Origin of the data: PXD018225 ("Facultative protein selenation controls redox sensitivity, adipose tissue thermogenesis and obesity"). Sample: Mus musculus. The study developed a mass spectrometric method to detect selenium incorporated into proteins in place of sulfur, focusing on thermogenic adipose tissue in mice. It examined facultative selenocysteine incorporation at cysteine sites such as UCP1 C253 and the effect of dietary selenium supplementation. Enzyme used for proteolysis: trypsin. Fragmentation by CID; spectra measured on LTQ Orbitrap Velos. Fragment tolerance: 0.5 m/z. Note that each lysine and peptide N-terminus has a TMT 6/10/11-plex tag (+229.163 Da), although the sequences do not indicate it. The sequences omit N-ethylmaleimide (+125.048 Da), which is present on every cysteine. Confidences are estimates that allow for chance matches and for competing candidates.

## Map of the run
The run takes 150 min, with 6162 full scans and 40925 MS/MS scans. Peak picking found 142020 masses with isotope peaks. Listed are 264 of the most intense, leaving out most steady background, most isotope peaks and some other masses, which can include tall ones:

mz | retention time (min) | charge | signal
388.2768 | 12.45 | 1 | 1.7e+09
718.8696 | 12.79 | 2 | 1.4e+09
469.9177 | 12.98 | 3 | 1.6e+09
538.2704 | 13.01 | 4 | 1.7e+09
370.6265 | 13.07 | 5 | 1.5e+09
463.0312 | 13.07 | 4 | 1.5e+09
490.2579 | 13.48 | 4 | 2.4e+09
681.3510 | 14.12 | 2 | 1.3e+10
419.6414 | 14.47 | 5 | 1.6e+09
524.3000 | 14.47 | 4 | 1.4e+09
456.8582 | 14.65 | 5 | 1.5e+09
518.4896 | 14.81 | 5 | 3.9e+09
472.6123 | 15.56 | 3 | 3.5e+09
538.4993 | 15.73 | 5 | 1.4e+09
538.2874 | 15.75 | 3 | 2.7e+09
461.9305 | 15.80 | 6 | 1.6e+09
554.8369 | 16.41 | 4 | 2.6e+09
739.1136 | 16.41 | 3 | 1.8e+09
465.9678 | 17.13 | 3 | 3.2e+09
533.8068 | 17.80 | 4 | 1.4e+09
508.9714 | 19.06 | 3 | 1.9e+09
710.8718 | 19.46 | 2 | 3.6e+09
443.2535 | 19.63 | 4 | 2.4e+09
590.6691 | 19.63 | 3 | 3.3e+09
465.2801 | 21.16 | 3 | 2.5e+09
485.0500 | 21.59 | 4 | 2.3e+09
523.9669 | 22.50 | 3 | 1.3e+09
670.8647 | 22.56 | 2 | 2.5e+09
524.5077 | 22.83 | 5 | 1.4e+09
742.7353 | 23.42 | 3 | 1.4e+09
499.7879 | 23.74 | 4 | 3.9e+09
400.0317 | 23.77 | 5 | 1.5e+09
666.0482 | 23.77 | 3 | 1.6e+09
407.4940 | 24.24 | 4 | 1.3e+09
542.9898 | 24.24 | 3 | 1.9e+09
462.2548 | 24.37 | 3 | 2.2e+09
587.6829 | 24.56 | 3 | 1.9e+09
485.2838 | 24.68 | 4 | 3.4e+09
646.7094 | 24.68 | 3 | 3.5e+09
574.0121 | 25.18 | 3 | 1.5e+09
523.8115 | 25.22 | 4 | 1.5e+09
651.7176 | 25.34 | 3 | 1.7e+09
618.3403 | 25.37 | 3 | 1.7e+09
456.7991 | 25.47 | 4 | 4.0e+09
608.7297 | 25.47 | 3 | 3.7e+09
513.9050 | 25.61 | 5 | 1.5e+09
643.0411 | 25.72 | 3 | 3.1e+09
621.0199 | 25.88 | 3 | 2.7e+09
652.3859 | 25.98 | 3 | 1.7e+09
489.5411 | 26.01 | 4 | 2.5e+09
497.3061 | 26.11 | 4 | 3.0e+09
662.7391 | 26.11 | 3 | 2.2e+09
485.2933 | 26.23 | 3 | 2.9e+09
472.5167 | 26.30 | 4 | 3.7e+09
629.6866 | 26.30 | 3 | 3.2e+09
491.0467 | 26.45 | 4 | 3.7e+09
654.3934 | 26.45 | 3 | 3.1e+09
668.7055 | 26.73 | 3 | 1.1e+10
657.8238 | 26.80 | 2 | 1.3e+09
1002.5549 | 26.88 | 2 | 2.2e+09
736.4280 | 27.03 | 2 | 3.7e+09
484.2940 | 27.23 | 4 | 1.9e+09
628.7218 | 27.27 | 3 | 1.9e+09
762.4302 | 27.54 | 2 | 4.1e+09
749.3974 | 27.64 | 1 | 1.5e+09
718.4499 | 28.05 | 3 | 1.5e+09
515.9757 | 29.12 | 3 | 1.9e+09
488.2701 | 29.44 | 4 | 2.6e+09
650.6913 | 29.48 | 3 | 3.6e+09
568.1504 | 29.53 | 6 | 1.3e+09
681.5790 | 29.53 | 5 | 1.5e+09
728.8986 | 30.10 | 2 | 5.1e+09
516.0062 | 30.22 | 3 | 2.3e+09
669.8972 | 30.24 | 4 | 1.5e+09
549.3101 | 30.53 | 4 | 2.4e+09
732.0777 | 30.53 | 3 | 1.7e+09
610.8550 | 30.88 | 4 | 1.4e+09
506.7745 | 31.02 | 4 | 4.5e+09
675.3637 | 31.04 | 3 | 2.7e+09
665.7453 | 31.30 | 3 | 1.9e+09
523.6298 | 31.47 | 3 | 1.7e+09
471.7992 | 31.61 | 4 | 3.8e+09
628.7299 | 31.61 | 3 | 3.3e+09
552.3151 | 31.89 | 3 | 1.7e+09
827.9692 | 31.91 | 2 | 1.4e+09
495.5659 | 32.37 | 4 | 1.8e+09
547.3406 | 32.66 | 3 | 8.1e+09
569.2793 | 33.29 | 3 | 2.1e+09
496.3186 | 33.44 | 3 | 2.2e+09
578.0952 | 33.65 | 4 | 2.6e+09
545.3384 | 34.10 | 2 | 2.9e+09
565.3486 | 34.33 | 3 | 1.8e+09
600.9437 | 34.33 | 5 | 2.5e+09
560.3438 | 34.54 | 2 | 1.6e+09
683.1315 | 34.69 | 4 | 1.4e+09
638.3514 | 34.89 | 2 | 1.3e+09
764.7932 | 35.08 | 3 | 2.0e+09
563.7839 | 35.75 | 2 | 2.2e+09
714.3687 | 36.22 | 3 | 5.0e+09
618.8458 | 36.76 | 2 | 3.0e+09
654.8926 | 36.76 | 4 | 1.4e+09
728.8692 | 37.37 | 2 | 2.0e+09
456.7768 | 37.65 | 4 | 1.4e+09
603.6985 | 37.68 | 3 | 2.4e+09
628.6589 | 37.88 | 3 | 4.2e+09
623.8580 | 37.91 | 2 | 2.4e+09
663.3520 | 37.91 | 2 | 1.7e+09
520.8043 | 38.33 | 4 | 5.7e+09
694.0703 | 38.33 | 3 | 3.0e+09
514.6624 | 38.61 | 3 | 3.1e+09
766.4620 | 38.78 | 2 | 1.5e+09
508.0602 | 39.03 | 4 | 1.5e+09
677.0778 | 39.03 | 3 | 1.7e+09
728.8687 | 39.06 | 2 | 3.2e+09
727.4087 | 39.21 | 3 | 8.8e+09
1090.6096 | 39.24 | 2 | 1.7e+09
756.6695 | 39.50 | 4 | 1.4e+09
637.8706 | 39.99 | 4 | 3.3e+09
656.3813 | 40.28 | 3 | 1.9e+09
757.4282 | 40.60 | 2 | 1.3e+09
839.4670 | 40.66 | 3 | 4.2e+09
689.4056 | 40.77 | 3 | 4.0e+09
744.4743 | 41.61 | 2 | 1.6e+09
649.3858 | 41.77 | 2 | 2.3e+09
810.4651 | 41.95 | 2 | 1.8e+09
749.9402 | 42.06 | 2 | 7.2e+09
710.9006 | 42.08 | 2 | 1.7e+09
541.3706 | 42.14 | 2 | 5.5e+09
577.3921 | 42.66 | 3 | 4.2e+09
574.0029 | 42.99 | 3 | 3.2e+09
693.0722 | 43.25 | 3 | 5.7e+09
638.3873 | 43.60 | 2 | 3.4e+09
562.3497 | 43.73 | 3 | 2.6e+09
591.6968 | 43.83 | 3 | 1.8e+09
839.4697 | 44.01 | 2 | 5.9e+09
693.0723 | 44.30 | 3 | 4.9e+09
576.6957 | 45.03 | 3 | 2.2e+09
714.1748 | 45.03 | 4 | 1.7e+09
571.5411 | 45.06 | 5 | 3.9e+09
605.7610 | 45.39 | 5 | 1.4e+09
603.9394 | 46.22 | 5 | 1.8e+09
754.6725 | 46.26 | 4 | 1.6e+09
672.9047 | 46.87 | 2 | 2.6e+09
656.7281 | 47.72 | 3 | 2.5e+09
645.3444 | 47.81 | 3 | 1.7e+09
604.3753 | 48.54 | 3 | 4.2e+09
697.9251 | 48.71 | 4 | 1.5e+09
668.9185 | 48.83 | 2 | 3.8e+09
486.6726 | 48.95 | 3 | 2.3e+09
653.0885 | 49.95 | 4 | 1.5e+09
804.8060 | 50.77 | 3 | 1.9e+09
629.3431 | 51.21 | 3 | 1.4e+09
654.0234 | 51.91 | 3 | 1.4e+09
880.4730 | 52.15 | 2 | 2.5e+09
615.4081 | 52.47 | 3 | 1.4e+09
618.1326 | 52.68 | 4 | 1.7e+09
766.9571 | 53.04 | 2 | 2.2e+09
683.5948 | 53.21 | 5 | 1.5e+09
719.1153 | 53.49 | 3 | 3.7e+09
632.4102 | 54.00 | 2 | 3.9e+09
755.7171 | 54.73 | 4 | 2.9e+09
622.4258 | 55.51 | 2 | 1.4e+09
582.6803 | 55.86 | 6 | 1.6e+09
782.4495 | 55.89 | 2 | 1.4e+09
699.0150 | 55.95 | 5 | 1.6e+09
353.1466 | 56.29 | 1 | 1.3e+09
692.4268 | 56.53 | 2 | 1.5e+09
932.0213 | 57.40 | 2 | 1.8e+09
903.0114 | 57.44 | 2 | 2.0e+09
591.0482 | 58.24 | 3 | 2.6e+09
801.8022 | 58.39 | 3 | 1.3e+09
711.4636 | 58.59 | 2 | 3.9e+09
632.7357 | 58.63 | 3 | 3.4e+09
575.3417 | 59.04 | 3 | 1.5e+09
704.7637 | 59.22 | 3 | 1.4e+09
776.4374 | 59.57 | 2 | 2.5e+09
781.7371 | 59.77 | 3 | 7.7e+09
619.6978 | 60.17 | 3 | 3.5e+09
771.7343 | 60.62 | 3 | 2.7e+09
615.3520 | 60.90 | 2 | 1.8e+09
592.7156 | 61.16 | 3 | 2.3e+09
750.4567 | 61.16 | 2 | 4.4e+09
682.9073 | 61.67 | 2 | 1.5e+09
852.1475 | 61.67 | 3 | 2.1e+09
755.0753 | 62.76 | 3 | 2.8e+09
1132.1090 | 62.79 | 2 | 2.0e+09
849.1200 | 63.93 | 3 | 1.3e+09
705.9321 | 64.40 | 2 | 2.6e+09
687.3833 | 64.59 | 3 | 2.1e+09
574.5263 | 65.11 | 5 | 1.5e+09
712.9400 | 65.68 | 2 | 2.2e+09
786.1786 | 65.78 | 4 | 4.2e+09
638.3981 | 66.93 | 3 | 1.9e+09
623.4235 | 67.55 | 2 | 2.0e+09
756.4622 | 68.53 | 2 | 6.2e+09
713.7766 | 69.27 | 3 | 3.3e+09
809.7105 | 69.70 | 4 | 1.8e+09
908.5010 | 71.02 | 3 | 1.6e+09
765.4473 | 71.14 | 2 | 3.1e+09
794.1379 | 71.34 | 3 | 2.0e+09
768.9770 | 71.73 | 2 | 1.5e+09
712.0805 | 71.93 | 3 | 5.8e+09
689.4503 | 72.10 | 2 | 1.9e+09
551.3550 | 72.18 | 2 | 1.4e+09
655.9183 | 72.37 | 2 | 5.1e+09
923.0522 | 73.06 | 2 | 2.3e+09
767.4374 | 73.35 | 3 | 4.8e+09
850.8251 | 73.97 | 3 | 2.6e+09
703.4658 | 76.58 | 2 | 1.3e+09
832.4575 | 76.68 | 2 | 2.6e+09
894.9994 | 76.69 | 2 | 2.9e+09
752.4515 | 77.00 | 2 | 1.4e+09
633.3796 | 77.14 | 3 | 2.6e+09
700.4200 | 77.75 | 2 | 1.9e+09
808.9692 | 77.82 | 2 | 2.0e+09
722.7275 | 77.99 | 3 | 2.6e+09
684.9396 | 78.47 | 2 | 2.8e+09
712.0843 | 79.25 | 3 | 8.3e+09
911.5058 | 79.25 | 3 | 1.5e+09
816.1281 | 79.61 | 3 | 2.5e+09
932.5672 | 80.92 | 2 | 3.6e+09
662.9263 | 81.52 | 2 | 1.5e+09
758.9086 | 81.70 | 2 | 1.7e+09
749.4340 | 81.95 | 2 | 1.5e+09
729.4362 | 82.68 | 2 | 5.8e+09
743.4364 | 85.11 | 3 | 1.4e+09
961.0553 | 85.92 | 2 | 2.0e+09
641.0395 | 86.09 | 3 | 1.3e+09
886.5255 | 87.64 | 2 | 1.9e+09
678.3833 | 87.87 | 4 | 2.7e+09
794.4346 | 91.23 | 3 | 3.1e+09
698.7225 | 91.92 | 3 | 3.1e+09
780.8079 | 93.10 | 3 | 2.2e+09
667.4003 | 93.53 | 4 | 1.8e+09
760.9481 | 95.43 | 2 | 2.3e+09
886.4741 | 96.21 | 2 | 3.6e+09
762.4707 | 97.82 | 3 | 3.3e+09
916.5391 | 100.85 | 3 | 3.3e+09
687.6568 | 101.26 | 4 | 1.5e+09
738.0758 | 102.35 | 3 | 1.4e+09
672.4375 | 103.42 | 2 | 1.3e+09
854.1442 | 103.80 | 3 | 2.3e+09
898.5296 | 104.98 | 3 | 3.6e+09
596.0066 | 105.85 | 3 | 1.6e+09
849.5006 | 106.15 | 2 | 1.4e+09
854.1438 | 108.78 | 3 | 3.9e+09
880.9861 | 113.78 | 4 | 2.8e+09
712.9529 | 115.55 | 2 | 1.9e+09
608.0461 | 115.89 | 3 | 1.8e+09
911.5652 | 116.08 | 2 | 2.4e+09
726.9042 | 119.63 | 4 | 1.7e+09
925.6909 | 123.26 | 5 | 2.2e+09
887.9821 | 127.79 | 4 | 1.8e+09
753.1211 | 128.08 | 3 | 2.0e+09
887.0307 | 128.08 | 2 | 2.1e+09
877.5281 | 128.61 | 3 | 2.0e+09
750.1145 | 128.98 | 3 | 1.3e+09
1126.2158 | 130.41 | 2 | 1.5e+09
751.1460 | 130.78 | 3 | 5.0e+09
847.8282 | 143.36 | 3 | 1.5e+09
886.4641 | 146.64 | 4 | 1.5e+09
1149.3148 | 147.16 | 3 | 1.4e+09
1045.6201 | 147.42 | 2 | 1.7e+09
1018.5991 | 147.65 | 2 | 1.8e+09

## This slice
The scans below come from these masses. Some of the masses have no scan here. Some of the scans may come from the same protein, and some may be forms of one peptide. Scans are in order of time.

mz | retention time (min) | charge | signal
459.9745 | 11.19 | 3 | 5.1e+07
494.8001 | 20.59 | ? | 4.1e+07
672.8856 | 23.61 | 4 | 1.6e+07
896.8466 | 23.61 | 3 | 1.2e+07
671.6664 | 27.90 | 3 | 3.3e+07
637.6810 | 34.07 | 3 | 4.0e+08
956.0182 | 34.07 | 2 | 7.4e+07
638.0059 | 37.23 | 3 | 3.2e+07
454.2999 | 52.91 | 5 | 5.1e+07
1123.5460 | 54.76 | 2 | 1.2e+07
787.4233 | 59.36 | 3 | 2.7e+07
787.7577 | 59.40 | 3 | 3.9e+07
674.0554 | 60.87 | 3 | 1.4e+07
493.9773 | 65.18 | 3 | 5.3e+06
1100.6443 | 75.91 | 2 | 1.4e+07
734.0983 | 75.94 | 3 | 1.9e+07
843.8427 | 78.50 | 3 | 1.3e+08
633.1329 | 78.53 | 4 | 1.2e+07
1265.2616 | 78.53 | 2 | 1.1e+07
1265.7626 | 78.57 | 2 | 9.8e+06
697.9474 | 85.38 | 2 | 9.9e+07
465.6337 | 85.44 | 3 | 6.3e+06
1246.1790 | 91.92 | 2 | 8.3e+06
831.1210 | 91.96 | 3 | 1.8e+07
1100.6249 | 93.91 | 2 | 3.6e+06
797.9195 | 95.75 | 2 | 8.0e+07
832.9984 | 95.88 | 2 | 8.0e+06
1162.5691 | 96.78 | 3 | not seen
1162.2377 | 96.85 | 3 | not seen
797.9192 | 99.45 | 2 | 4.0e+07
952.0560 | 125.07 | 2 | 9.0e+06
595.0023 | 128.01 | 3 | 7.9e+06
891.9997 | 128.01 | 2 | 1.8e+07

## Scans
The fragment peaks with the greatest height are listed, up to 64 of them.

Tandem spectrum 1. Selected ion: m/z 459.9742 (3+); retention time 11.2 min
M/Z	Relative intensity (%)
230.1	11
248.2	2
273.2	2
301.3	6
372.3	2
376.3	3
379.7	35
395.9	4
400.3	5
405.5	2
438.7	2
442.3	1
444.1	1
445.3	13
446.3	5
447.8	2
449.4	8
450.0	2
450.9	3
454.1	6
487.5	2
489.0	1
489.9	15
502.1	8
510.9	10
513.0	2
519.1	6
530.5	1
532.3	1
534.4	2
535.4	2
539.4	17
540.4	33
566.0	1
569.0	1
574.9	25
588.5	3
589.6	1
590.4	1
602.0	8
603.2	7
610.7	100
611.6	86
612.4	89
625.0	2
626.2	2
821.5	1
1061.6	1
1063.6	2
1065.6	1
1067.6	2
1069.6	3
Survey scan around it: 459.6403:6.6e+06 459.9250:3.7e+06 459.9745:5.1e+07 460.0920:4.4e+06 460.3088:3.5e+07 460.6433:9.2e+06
Peak identities:
mz,ion
376.3,y1
395.9,y3^2
489.9,y5^2
539.4,y6^2
301.3,b1
400.3,b2
487.5,b3
588.5,b4
502.1,b6^2
273.2,a1
454.1,precursor-18^3
589.6,b4 13C
Hits:
1) AVSTGKK 90%
From: Diacylglycerol O-acyltransferase 1 (Dgat1, Q9Z2A7)

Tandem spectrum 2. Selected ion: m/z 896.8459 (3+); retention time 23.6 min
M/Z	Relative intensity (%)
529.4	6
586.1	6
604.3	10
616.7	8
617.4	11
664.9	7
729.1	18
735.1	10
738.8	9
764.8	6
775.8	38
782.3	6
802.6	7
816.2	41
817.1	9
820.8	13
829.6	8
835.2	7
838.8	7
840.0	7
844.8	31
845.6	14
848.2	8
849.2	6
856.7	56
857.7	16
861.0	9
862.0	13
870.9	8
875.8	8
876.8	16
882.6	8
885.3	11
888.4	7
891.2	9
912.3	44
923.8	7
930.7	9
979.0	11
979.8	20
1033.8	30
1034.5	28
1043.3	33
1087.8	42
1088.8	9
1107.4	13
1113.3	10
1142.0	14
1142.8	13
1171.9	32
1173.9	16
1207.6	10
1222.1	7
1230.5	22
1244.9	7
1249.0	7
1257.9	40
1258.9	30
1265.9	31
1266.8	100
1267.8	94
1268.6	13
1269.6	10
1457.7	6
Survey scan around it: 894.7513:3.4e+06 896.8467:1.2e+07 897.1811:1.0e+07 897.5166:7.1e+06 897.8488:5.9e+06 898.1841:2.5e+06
Peak identities:
mz,ion
604.3,y5
616.7,y9^2
802.6,y12^2
930.7,y14^2
1173.9,y16^2
829.6,b3
729.1,b8^2
764.8,b9^2
979.0,b11^2
1043.3,b12^2
1107.4,b13^2
738.8,b13^3
1171.9,b14^2
1207.6,b15^2
1257.9,b16^2
891.2,precursor-18^3
Hits:
1) LKEQQLEEAAKEQEATR 99%
From: Nuclear mitotic apparatus protein 1 (Numa1, E9Q7G0)

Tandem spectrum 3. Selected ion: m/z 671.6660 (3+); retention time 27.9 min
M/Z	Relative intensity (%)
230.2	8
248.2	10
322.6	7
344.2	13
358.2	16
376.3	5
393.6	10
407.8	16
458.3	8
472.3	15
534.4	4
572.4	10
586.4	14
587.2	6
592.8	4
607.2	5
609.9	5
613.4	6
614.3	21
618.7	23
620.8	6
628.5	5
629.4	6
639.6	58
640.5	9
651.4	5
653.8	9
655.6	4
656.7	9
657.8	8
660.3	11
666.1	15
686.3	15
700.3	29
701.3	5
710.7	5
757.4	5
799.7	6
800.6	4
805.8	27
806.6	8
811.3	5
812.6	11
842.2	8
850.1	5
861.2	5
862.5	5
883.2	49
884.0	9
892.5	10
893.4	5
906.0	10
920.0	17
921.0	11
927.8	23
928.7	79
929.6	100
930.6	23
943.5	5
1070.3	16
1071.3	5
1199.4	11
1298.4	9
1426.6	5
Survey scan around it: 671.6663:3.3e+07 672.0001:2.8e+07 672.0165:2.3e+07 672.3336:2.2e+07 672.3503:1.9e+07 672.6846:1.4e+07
Peak identities:
mz,ion
614.3,y4
842.2,y5
1070.3,y6
1199.4,y7
1298.4,y8
1426.6,y10
358.2,b3^2
407.8,b4^2
943.5,b5
472.3,b5^2
586.4,b6^2
700.3,b7^2
805.8,b9^2
920.0,b10^2
666.1,precursor-18^3
1071.3,y6 13C
Hits:
1) KGAVECCPNCR 99%
From: DnaJ homolog subfamily A member 1 (Dnaja1, P63037)

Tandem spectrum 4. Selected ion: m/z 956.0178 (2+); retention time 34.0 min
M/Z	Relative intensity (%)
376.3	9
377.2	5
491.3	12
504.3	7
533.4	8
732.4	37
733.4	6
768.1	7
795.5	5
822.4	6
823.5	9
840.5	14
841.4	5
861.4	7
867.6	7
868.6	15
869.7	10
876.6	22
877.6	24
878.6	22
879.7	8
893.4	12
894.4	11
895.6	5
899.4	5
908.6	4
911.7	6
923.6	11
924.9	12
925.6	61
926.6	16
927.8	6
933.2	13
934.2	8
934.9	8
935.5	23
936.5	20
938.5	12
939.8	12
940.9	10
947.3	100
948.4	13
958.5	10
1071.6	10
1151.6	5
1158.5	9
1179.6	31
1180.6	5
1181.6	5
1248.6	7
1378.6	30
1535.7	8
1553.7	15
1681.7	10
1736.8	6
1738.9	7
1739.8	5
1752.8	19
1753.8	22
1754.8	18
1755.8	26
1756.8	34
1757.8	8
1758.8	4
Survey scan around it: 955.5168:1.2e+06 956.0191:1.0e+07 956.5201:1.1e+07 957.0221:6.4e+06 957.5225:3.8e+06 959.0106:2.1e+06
Peak identities:
mz,ion
376.3,y1
504.3,y2
732.4,y3
861.4,y4
958.5,y5
1071.6,y6
1158.5,y7
1378.6,y9
768.1,y10^2
533.4,b2
840.5,b5
1179.6,b8
1535.7,b10
822.4,b5-18
823.5,b5-17
935.5,b6-18
925.6,a6
1151.6,a8
947.3,precursor-18^2
733.4,y3 13C
841.4,b5 13C
1180.6,b8 13C
Hits:
1) FRGYSIPECQK 99%
From: Citrate synthase, mitochondrial (Cs, Q9CZU6)

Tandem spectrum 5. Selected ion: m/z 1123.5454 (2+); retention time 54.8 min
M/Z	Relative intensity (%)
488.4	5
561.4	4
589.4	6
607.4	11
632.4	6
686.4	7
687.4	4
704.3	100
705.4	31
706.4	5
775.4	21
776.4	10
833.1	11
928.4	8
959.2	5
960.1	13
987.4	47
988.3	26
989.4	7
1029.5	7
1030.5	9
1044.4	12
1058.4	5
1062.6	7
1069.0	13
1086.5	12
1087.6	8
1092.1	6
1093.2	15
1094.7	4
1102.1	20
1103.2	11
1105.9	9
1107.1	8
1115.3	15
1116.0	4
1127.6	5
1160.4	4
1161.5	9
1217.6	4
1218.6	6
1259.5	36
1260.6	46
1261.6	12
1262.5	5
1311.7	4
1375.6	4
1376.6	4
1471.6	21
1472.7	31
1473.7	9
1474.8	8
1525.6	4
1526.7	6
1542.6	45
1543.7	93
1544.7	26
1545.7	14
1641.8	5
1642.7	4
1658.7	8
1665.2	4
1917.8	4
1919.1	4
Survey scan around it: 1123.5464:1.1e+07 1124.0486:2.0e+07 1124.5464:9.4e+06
Peak identities:
mz,ion
928.4,y7
1029.5,y8
1160.4,y9
1259.5,y10
1471.6,y12
1542.6,y13
589.4,b4
704.3,b5
775.4,b6
987.4,b8
1086.5,b9
1217.6,b10
1375.6,b12
1525.6,y13-17
686.4,b5-18
1472.7,b13-17
561.4,a4
1058.4,a9
1115.3,precursor-17^2
687.4,b5-18 13C
705.4,b5 13C
776.4,b6 13C
988.3,b8 13C
1087.6,b9 13C
1473.7,b13-17 13C
Hits:
1) GSNTDAPDVMTGNCLLQR 99%
From: Rabankyrin-5 (Ankfy1, Q810B6)

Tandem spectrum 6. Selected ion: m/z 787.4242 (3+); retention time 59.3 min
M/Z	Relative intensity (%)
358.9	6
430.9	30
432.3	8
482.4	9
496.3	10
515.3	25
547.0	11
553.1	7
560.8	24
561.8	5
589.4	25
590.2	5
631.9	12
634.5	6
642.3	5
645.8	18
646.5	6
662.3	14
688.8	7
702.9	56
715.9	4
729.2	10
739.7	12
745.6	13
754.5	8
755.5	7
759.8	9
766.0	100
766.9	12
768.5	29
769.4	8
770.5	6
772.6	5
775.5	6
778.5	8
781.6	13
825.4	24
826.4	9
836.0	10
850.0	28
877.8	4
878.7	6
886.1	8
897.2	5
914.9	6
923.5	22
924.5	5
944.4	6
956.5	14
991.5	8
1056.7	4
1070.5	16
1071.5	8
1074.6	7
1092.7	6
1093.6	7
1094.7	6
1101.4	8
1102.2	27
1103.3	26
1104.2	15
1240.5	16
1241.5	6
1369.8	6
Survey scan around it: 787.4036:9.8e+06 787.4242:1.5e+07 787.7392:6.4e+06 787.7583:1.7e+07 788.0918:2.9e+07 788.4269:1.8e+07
Peak identities:
mz,ion
515.3,y5
662.3,y6
825.4,y7
956.5,y8
1070.5,y9
1240.5,y11
1369.8,y12
358.9,b2^2
432.3,b3^2
991.5,b4
496.3,b4^2
560.8,b5^2
589.4,b6^2
702.9,b8^2
768.5,b9^2
850.0,b10^2
923.5,b11^2
1093.6,b15^2
781.6,precursor-18^3
826.4,y7 13C
1071.5,y9 13C
1241.5,y11 13C
Hits:
1) KEFQEGLNMYFPGVSR 99%
From: Cholinesterase (Bche, Q03311)

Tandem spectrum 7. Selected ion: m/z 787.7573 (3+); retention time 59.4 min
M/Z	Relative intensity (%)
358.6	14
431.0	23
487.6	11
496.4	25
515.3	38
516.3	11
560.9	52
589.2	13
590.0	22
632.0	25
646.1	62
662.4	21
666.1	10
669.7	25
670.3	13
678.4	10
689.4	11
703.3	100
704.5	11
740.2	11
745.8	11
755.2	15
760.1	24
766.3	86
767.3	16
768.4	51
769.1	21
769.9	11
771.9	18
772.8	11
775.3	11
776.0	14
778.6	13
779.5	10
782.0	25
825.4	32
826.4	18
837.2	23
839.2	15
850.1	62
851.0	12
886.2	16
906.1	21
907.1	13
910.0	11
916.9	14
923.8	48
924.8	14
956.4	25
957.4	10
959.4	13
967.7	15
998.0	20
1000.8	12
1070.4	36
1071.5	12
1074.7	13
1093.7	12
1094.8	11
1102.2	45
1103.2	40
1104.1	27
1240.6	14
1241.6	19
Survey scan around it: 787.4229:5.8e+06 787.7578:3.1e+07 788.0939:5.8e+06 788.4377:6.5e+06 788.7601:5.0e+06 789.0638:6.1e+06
Peak identities:
mz,ion
515.3,y5
662.4,y6
825.4,y7
956.4,y8
1070.4,y9
1240.6,y11
496.4,b4^2
560.9,b5^2
646.1,b7^2
703.3,b8^2
768.4,b9^2
850.1,b10^2
923.8,b11^2
1000.8,b13^2
1093.7,b15^2
516.3,y5 13C
826.4,y7 13C
957.4,y8 13C
1071.5,y9 13C
Hits:
1) KEFQEGLNMYFPGVSR selected as M+1 99%
From: Cholinesterase (Bche, Q03311)

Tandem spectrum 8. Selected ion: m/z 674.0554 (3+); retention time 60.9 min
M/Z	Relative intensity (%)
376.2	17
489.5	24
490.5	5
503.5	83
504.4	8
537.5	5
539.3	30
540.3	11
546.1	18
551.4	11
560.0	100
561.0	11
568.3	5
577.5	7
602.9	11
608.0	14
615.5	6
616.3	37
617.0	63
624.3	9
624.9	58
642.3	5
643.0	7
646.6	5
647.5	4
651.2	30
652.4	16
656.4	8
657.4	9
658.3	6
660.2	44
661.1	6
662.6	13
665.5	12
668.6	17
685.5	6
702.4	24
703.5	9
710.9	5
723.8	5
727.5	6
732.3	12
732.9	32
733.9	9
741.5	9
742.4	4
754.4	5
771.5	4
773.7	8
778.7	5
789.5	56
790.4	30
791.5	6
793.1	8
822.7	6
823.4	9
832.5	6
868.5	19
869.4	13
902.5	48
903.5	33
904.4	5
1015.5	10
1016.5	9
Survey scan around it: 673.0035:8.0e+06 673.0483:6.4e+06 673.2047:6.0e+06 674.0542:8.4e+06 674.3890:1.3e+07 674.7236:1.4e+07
Peak identities:
mz,ion
376.2,y1
539.3,y2
702.4,y3
789.5,y4
902.5,y5
1015.5,y6
568.3,b3
754.4,b4
868.5,b5
503.5,b6^2
560.0,b7^2
616.3,b8^2
660.2,b9^2
741.5,b10^2
540.3,y2 13C
703.5,y3 13C
790.4,y4 13C
869.4,b5 13C
903.5,y5 13C
Hits:
1) QPLWNHLLSYYK 99%
From: Regulator of nonsense transcripts 1 (Upf1, Q9EPU0)

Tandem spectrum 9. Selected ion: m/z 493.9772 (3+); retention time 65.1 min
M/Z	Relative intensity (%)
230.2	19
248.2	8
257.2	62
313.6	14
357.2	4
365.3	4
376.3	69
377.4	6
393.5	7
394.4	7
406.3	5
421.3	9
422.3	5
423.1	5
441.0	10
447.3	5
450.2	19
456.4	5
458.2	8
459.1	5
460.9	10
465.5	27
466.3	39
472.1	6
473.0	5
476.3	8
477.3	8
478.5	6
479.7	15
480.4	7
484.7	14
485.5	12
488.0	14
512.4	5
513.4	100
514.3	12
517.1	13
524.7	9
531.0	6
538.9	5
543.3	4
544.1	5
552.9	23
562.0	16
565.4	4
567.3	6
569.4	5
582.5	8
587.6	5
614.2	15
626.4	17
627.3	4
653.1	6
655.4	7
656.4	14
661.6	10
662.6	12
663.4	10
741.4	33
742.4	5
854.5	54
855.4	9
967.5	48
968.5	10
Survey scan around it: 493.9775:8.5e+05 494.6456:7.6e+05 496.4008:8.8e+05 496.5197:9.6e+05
Peak identities:
mz,ion
376.3,y1
626.4,y3
313.6,y3^2
569.4,y7^2
456.4,b2
741.4,b4
854.5,b5
552.9,b7^2
257.2,y2^2 or b3^2
484.7,y5^2 or b6^2
513.4,y2 or b3
967.5,y5 or b6
488.0,precursor-18^3
377.4,y1 13C
627.3,y3 13C
742.4,b4 13C
855.4,b5 13C
Hits:
1) LLGCLLHK 99%
From: Zinc finger FYVE domain-containing protein 26 (Zfyve26, Q5DU37)

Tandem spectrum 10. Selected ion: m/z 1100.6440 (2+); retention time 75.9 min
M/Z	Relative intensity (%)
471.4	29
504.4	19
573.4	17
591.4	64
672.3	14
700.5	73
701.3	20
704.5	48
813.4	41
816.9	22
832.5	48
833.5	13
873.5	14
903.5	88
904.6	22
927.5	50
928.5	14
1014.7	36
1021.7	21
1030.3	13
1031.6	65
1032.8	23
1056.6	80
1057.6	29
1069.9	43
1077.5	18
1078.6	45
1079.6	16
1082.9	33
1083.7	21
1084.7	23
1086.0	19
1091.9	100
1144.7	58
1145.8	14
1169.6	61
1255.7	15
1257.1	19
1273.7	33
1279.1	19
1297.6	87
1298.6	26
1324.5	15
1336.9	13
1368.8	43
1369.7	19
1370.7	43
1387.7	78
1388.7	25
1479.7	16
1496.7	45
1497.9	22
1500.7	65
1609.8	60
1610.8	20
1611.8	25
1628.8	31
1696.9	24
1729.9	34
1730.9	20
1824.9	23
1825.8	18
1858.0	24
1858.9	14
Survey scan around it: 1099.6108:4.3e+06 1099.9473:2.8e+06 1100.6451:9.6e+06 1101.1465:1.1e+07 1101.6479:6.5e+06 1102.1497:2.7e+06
Peak identities:
mz,ion
504.4,y2
591.4,y3
704.5,y4
832.5,y5
903.5,y6
1031.6,y7
1144.7,y8
1273.7,y9
1387.7,y10
1500.7,y11
1628.8,y12
1729.9,y13
1858.0,y14
471.4,b2
700.5,b4
813.4,b5
927.5,b6
1056.6,b7
1169.6,b8
1297.6,b9
1368.8,b10
1496.7,b11
1609.8,b12
1696.9,b13
1824.9,b14
1255.7,y9-18
1611.8,y12-17
1479.7,b11-17
672.3,a4
1091.9,precursor-18^2
701.3,b4 13C
833.5,y5 13C
904.6,y6 13C
928.5,b6 13C
1032.8,y7 13C
1057.6,b7 13C
1145.8,y8 13C
1298.6,b9 13C
1369.7,b10 13C
1388.7,y10 13C
1497.9,b11 13C
1610.8,b12 13C
1730.9,y13 13C
1825.8,b14 13C
1858.9,y14 13C
Hits:
1) LQTQLNELQAQLSQK 99%
From: Nuclear mitotic apparatus protein 1 (Numa1, E9Q7G0)

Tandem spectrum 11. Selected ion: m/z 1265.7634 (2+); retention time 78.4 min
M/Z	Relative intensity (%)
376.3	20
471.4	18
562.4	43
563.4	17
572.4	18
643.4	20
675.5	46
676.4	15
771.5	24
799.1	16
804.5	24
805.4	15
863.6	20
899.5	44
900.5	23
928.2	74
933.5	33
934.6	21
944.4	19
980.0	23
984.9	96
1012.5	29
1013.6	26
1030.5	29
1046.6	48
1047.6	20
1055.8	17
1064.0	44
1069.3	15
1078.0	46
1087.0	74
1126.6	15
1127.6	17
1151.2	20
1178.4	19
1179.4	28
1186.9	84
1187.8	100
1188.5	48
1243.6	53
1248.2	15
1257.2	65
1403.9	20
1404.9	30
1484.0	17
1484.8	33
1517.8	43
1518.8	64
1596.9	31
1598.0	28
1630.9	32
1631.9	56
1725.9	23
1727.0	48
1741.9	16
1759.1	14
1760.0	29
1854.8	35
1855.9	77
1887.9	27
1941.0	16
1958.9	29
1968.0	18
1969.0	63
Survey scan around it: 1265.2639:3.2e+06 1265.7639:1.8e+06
Peak identities:
mz,ion
376.3,y1
562.4,y2
675.5,y3
804.5,y4
933.5,y5
1046.6,y6
1403.9,y7
1517.8,y8
1630.9,y9
1759.1,y10
1087.0,y14^2
471.4,b2
572.4,b3
643.4,b4
771.5,b5
899.5,b6
1012.5,b7
1126.6,b8
1596.9,b10
799.1,b10^2
1725.9,b11
863.6,b11^2
928.2,b12^2
1968.0,b13
1741.9,y10-17
1941.0,y12-17
1257.2,precursor-17^2
563.4,y2 13C
676.4,y3 13C
805.4,y4 13C
900.5,b6 13C
934.6,y5 13C
1047.6,y6 13C
1598.0,b10 13C
Hits:
1) QITAQQINKLEELWK selected as M+1 99%
From: Regulator of nonsense transcripts 1 (Upf1, Q9EPU0)

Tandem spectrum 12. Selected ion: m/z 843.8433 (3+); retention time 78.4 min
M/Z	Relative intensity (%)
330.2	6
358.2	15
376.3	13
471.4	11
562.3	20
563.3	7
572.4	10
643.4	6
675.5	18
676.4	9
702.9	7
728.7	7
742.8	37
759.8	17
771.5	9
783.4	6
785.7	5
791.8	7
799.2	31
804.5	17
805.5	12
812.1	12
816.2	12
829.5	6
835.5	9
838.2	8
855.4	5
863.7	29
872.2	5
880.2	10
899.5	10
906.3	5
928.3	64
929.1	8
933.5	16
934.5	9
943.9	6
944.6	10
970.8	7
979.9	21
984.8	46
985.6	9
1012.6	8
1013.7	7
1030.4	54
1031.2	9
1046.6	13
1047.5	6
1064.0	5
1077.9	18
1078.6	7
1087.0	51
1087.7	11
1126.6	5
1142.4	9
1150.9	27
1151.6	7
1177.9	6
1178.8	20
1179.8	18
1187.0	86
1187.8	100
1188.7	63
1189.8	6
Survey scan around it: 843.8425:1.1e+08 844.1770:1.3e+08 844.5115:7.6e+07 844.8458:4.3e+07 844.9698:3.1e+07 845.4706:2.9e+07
Peak identities:
mz,ion
376.3,y1
562.3,y2
675.5,y3
804.5,y4
933.5,y5
1046.6,y6
702.9,y7^2
759.8,y8^2
816.2,y9^2
880.2,y10^2
979.9,y12^2
1030.4,y13^2
1087.0,y14^2
358.2,b1
471.4,b2
572.4,b3
643.4,b4
771.5,b5
899.5,b6
1012.6,b7
1126.6,b8
742.8,b9^2
799.2,b10^2
863.7,b11^2
928.3,b12^2
984.8,b13^2
330.2,a1
1077.9,b14^2 or y14-18^2
563.3,y2 13C
676.4,y3 13C
934.5,y5 13C
1047.5,y6 13C
Hits:
1) QITAQQINKLEELWK 99%
From: Regulator of nonsense transcripts 1 (Upf1, Q9EPU0)

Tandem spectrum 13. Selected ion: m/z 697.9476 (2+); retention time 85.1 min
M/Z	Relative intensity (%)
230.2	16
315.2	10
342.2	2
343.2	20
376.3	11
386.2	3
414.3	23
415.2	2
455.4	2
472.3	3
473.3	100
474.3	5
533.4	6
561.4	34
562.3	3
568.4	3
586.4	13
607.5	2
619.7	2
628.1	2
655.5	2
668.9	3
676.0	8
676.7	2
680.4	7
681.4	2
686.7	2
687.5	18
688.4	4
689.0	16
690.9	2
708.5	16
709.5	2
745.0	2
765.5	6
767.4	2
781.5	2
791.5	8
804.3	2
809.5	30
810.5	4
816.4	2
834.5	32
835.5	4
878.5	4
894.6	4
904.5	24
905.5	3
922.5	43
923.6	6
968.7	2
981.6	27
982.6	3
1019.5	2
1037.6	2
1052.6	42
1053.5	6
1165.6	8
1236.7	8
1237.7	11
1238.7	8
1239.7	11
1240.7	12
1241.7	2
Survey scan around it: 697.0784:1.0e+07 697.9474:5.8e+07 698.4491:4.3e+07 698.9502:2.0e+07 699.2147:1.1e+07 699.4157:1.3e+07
Peak identities:
mz,ion
376.3,y1
473.3,y2
586.4,y3
687.5,y4
834.5,y5
981.6,y6
1052.6,y7
343.2,b1
414.3,b2
561.4,b3
708.5,b4
809.5,b5
922.5,b6
568.4,y3-18
791.5,b5-18
904.5,b6-18
315.2,a1
386.2,a2
533.4,a3
680.4,a4
894.6,a6
689.0,precursor-18^2
415.2,b2 13C
474.3,y2 13C
562.3,b3 13C
688.4,y4 13C
709.5,b4 13C
810.5,b5 13C
835.5,y5 13C
905.5,b6-18 13C
923.6,b6 13C
982.6,y6 13C
1053.5,y7 13C
Hits:
1) IAFFTLPK 99%
From: Regulator of nonsense transcripts 1 (Upf1, Q9EPU0)

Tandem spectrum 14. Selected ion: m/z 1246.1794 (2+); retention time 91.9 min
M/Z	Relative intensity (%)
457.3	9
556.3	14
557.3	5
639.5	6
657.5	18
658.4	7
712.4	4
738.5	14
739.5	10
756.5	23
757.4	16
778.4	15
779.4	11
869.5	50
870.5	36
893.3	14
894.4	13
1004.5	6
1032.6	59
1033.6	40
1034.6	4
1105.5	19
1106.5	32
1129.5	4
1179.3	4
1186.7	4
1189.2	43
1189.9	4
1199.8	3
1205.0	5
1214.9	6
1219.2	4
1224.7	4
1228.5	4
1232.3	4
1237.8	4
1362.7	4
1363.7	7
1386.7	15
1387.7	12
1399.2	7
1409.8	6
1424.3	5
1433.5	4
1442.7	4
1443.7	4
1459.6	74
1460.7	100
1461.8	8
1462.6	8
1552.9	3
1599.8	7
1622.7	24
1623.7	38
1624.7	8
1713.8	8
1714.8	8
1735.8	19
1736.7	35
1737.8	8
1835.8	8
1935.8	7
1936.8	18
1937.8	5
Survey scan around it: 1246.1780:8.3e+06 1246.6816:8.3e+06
Peak identities:
mz,ion
778.4,y6
893.3,y7
1105.5,y9
1362.7,y12
1459.6,y13
1622.7,y14
1735.8,y15
457.3,b2
556.3,b3
657.5,b4
756.5,b5
869.5,b6
1032.6,b7
1129.5,b8
1386.7,b11
1713.8,b14
1442.7,y13-17
639.5,b4-18
738.5,b5-18
1199.8,b9-17
1004.5,a7
557.3,b3 13C
658.4,b4 13C
1033.6,b7 13C
1387.7,b11 13C
1443.7,y13-17 13C
1714.8,b14 13C
Hits:
1) NLVTVLYPSGIPDDQLQAYR 99%
From: Ufm1-specific protease 2 (Ufsp2, Q99K23)

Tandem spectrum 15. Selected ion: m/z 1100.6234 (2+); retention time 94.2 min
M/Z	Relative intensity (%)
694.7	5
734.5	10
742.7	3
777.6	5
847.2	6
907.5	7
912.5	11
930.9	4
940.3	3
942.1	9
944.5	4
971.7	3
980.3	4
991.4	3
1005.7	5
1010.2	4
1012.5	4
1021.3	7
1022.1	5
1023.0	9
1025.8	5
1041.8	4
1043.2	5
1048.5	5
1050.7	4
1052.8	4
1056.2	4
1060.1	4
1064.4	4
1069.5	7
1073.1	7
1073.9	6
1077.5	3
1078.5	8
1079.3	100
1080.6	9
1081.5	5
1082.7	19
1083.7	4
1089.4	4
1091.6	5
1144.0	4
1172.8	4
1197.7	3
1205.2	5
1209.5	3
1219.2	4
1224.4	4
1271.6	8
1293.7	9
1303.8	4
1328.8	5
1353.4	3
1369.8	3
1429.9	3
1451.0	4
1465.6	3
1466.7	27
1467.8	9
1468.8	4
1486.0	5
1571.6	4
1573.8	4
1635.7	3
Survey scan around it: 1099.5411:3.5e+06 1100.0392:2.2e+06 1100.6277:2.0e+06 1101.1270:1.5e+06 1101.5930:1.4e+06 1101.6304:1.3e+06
Peak identities:
mz,ion
907.5,y7
1369.8,y11
1466.7,y12
912.5,y13^2
734.5,b2
1293.7,b7
1467.8,y12 13C
Hits:
1) FKPGYLEATLNWFR 90%
From: Inorganic pyrophosphatase 2, mitochondrial (Ppa2, Q91VM9)

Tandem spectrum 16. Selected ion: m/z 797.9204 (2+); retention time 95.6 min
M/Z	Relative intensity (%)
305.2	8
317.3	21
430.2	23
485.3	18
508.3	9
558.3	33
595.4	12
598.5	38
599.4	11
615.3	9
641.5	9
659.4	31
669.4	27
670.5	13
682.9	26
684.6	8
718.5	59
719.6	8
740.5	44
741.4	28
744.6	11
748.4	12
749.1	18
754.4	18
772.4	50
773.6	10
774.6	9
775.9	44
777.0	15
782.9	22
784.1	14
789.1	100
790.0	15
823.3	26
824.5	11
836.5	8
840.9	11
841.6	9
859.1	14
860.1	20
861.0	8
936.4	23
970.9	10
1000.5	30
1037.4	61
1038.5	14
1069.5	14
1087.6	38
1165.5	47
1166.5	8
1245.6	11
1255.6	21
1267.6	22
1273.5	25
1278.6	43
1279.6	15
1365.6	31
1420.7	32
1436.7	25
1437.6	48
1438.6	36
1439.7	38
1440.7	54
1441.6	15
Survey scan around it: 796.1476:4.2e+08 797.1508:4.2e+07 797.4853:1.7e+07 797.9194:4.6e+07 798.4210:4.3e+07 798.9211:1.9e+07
Peak identities:
mz,ion
508.3,y3
595.4,y4
823.3,y5
936.4,y6
1037.4,y7
1165.5,y8
1278.6,y9
317.3,b1
430.2,b2
558.3,b3
659.4,b4
772.4,b5
1000.5,b6
1087.6,b7
1273.5,b8
1420.7,b9
305.2,y2-17
754.4,b5-18
1069.5,b7-18
1255.6,b8-18
1245.6,a8
789.1,precursor-18^2
773.6,b5 13C
824.5,y5 13C
1038.5,y7 13C
1166.5,y8 13C
1279.6,y9 13C
Hits:
1) SLQTICSWFR 99%
From: Ufm1-specific protease 2 (Ufsp2, Q99K23)

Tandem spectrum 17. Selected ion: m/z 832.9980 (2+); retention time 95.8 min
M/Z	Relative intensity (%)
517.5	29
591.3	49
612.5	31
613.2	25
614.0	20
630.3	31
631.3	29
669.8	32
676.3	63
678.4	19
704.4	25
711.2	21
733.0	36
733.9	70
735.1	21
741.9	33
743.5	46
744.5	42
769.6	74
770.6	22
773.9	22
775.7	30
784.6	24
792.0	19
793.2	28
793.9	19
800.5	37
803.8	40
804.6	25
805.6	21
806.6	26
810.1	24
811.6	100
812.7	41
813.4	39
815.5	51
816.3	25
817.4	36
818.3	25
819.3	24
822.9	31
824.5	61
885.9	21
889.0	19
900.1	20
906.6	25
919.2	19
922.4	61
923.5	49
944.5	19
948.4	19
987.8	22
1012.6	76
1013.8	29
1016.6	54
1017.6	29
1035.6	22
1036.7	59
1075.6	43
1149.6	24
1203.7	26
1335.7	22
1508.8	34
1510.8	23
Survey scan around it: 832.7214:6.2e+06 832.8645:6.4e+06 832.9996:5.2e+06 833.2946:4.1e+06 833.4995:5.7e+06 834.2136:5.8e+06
Peak identities:
mz,ion
591.3,y3
704.4,y4
922.4,y6
1035.6,y7
517.5,b2
630.3,b3
743.5,b4
Hits:
1) TWLLSMIQSK 98%
From: Nuclear RNA export factor 1 (Nxf1, Q99JX7)

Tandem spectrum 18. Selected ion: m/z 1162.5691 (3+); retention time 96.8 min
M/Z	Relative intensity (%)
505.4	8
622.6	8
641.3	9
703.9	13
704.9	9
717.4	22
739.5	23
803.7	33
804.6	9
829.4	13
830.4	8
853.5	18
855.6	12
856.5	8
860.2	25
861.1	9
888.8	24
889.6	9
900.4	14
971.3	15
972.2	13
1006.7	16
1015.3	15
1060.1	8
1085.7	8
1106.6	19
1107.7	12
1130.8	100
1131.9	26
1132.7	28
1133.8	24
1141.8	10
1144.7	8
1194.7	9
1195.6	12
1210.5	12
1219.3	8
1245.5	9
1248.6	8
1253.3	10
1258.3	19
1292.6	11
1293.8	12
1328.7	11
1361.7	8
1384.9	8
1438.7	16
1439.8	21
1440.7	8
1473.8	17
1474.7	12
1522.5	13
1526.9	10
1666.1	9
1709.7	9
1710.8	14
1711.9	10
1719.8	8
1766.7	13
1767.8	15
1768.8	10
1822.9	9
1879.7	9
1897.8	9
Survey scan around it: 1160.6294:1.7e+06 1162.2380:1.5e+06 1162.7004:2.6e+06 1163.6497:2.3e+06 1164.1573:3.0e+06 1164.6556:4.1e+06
Peak identities:
mz,ion
829.4,y9
900.4,y10
1438.7,y15
1709.7,y18
855.6,y18^2
1766.7,y19
1384.9,y27^2
717.4,b5
1106.6,b8
622.6,b9^2
703.9,b10^2
739.5,b11^2
803.7,b12^2
860.2,b13^2
1328.7,b23^2
1194.7,y13-18
1195.6,y13-17
830.4,y9 13C
1107.7,b8 13C
1767.8,y19 13C
Hits:
1) DSLGDFIEHYAQLGPSSPEQLAAGAEEGGGPR selected as M+1 55%
2) DSLGDFIEHYAQ(+0.98)LGPSSPEQLAAGAEEGGGPR 30%
From: Transcriptional regulator protein Pur-beta (Purb, O35295)

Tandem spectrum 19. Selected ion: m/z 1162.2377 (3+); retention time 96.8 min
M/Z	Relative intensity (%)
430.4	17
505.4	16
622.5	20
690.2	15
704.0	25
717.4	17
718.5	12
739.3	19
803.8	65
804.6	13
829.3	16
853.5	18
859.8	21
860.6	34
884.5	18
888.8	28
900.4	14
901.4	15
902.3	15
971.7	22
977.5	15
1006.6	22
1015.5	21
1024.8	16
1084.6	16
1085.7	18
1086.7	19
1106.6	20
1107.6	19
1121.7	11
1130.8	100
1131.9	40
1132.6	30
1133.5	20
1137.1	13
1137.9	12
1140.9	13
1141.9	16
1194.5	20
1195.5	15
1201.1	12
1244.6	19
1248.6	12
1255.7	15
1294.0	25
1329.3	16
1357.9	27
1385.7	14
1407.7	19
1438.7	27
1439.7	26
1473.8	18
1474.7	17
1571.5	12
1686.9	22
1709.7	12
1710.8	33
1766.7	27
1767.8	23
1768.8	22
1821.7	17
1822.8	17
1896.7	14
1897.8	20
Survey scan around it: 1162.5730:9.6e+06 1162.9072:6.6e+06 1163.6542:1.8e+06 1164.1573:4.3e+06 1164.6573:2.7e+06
Peak identities:
mz,ion
829.3,y9
900.4,y10
1084.6,y12
1438.7,y15
1709.7,y18
1766.7,y19
1121.7,y23^2
717.4,b5
977.5,b7
1106.6,b8
622.5,b9^2
704.0,b10^2
739.3,b11^2
803.8,b12^2
888.8,b14^2
1137.1,b19^2
1201.1,b20^2
1194.5,y13-18
1248.6,b21-18^2
971.7,b16-18^2 or y11
1195.5,y13-18 13C
1439.7,y15 13C
1767.8,y19 13C
Hits:
1) DSLGDFIEHYAQLGPSSPEQLAAGAEEGGGPR 90%
From: Transcriptional regulator protein Pur-beta (Purb, O35295)

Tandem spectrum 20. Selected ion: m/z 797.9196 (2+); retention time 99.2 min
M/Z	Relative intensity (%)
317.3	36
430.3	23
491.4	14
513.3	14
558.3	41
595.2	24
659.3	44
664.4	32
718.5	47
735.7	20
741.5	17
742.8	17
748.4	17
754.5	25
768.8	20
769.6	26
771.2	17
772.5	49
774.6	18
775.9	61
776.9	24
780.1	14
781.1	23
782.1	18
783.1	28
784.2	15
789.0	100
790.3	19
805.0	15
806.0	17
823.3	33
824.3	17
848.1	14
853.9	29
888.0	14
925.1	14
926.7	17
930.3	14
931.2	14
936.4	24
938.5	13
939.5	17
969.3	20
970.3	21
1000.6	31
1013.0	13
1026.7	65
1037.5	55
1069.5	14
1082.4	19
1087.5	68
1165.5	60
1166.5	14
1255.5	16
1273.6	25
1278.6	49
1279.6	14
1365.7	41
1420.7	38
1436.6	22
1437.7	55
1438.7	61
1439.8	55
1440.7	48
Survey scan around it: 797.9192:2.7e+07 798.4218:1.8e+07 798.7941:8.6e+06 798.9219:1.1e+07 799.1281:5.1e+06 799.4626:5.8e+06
Same precursor as scan 16, but 4 min later. Recurring here: that scan's b8, b9, y4, y5, y6, y7, y8 and y9.
Peak identities:
mz,ion
595.2,y4
823.3,y5
936.4,y6
1037.5,y7
1165.5,y8
1278.6,y9
317.3,b1
430.3,b2
558.3,b3
659.3,b4
772.5,b5
1000.6,b6
1087.5,b7
1273.6,b8
1420.7,b9
754.5,b5-18
1069.5,b7-18
1255.5,b8-18
789.0,precursor-18^2
824.3,y5 13C
1166.5,y8 13C
1279.6,y9 13C
Hits:
1) SLQTICSWFR 99%
From: Ufm1-specific protease 2 (Ufsp2, Q99K23)

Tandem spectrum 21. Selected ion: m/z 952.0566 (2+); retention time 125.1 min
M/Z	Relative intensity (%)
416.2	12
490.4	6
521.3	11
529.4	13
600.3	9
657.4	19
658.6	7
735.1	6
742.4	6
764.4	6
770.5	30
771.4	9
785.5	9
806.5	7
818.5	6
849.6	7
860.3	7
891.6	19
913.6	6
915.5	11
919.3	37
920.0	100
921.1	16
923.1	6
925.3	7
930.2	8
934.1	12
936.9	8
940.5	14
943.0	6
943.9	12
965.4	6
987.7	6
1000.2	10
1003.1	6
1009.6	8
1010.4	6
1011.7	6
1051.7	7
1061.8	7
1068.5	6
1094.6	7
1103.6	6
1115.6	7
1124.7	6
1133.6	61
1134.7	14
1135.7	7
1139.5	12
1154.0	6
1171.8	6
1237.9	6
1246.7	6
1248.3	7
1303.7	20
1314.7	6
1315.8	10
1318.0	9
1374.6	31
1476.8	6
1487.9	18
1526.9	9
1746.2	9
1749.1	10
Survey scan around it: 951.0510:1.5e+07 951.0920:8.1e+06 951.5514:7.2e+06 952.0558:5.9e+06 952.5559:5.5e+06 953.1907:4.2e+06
Peak identities:
mz,ion
1133.6,y10
1246.7,y11
1303.7,y12
1374.6,y13
1487.9,y14
416.2,b1
529.4,b2
600.3,b3
657.4,b4
770.5,b5
1115.6,y10-18
849.6,b6-18
742.4,a5
943.0,precursor-18^2
658.6,b4 13C
771.4,b5 13C
1134.7,y10 13C
Hits:
1) WLAGLPLQLSYLGSR 90%
From: Testis-expressed protein 10 (Tex10, Q3URQ0)

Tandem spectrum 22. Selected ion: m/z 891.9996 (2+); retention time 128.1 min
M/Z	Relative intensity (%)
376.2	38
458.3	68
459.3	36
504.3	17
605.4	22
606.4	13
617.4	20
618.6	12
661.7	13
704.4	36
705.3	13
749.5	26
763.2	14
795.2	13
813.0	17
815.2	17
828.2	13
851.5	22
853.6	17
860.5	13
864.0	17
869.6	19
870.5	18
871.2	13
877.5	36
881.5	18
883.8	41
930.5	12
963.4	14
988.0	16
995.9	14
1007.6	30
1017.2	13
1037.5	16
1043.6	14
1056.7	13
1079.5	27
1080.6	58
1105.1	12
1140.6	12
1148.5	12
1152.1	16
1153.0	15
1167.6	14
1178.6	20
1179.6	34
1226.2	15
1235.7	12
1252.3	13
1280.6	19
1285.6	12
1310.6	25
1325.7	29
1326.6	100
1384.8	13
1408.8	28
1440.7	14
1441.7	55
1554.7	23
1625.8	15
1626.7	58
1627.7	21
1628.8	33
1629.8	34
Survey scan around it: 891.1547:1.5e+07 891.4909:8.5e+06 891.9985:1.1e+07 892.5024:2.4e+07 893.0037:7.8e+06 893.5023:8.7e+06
Peak identities:
mz,ion
376.2,y1
504.3,y2
617.4,y3
851.5,y5
1079.5,y6
1178.6,y7
1325.7,y8
1440.7,y9
458.3,b2
605.4,b3
704.4,b4
1148.5,b7-18
705.3,b4 13C
Hits:
1) LDFVCSFLQK 99%
From: Nuclear mitotic apparatus protein 1 (Numa1, E9Q7G0)

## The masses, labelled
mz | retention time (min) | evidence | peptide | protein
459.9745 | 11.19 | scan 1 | AVSTGKK | Dgat1
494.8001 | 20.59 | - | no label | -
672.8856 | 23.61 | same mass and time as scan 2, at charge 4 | LKEQQLEEAAKEQEATR | Numa1
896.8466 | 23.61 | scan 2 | LKEQQLEEAAKEQEATR | Numa1
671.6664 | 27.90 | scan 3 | KGAVECCPNCR | Dnaja1
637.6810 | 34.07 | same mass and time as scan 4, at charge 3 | FRGYSIPECQK | Cs
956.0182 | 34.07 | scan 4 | FRGYSIPECQK | Cs
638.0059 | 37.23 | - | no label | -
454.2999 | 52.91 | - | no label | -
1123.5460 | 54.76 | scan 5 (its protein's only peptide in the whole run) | GSNTDAPDVMTGNCLLQR | Ankfy1 (rests on one peptide)
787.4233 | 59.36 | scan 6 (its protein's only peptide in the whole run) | KEFQEGLNMYFPGVSR | Bche (rests on one peptide)
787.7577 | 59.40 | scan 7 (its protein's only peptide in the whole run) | KEFQEGLNMYFPGVSR selected as M+1 | Bche (rests on one peptide)
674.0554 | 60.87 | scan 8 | QPLWNHLLSYYK | Upf1
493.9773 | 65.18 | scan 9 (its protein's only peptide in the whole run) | LLGCLLHK | Zfyve26 (rests on one peptide)
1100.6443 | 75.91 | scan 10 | LQTQLNELQAQLSQK | Numa1
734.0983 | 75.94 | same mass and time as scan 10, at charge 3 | LQTQLNELQAQLSQK | Numa1
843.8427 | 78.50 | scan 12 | QITAQQINKLEELWK | Upf1
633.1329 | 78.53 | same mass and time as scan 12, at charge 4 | QITAQQINKLEELWK | Upf1
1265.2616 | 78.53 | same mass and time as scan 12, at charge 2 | QITAQQINKLEELWK | Upf1
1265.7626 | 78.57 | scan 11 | QITAQQINKLEELWK selected as M+1 | Upf1
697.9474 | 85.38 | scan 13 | IAFFTLPK | Upf1
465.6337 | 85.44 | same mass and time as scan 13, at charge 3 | IAFFTLPK | Upf1
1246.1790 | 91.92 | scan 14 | NLVTVLYPSGIPDDQLQAYR | Ufsp2
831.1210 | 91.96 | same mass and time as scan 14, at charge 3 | NLVTVLYPSGIPDDQLQAYR | Ufsp2
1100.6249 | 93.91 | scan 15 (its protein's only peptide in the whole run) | FKPGYLEATLNWFR | Ppa2 (rests on one peptide)
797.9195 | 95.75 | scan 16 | SLQTICSWFR | Ufsp2
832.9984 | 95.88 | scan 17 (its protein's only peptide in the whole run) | TWLLSMIQSK | Nxf1 (rests on one peptide)
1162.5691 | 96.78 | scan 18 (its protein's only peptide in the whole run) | DSLGDFIEHYAQLGPSSPEQLAAGAEEGGGPR selected as M+1 (modification uncertain) | Purb (rests on one peptide)
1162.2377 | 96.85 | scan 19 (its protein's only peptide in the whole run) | DSLGDFIEHYAQLGPSSPEQLAAGAEEGGGPR | Purb (rests on one peptide)
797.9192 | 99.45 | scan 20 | SLQTICSWFR | Ufsp2
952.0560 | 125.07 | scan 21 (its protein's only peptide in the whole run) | WLAGLPLQLSYLGSR | Tex10 (rests on one peptide)
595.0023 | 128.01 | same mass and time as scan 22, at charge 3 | LDFVCSFLQK | Numa1
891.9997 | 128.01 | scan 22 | LDFVCSFLQK | Numa1

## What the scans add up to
- Scans 2, 10 and 22: 3 peptides of Nuclear mitotic apparatus protein 1 (Numa1, E9Q7G0). These scans cover residues 61-70, 556-572 and 1571-1585 of its 2094 residues.
- Scans 8, 11, 12 and 13: 3 peptides of Regulator of nonsense transcripts 1 (Upf1, Q9EPU0). These scans cover residues 251-265, 337-344 and 888-899 of its 1124 residues.
- Scans 14, 16 and 20: 2 peptides of Ufm1-specific protease 2 (Ufsp2, Q99K23). These scans cover residues 200-219 and 298-307 of its 461 residues.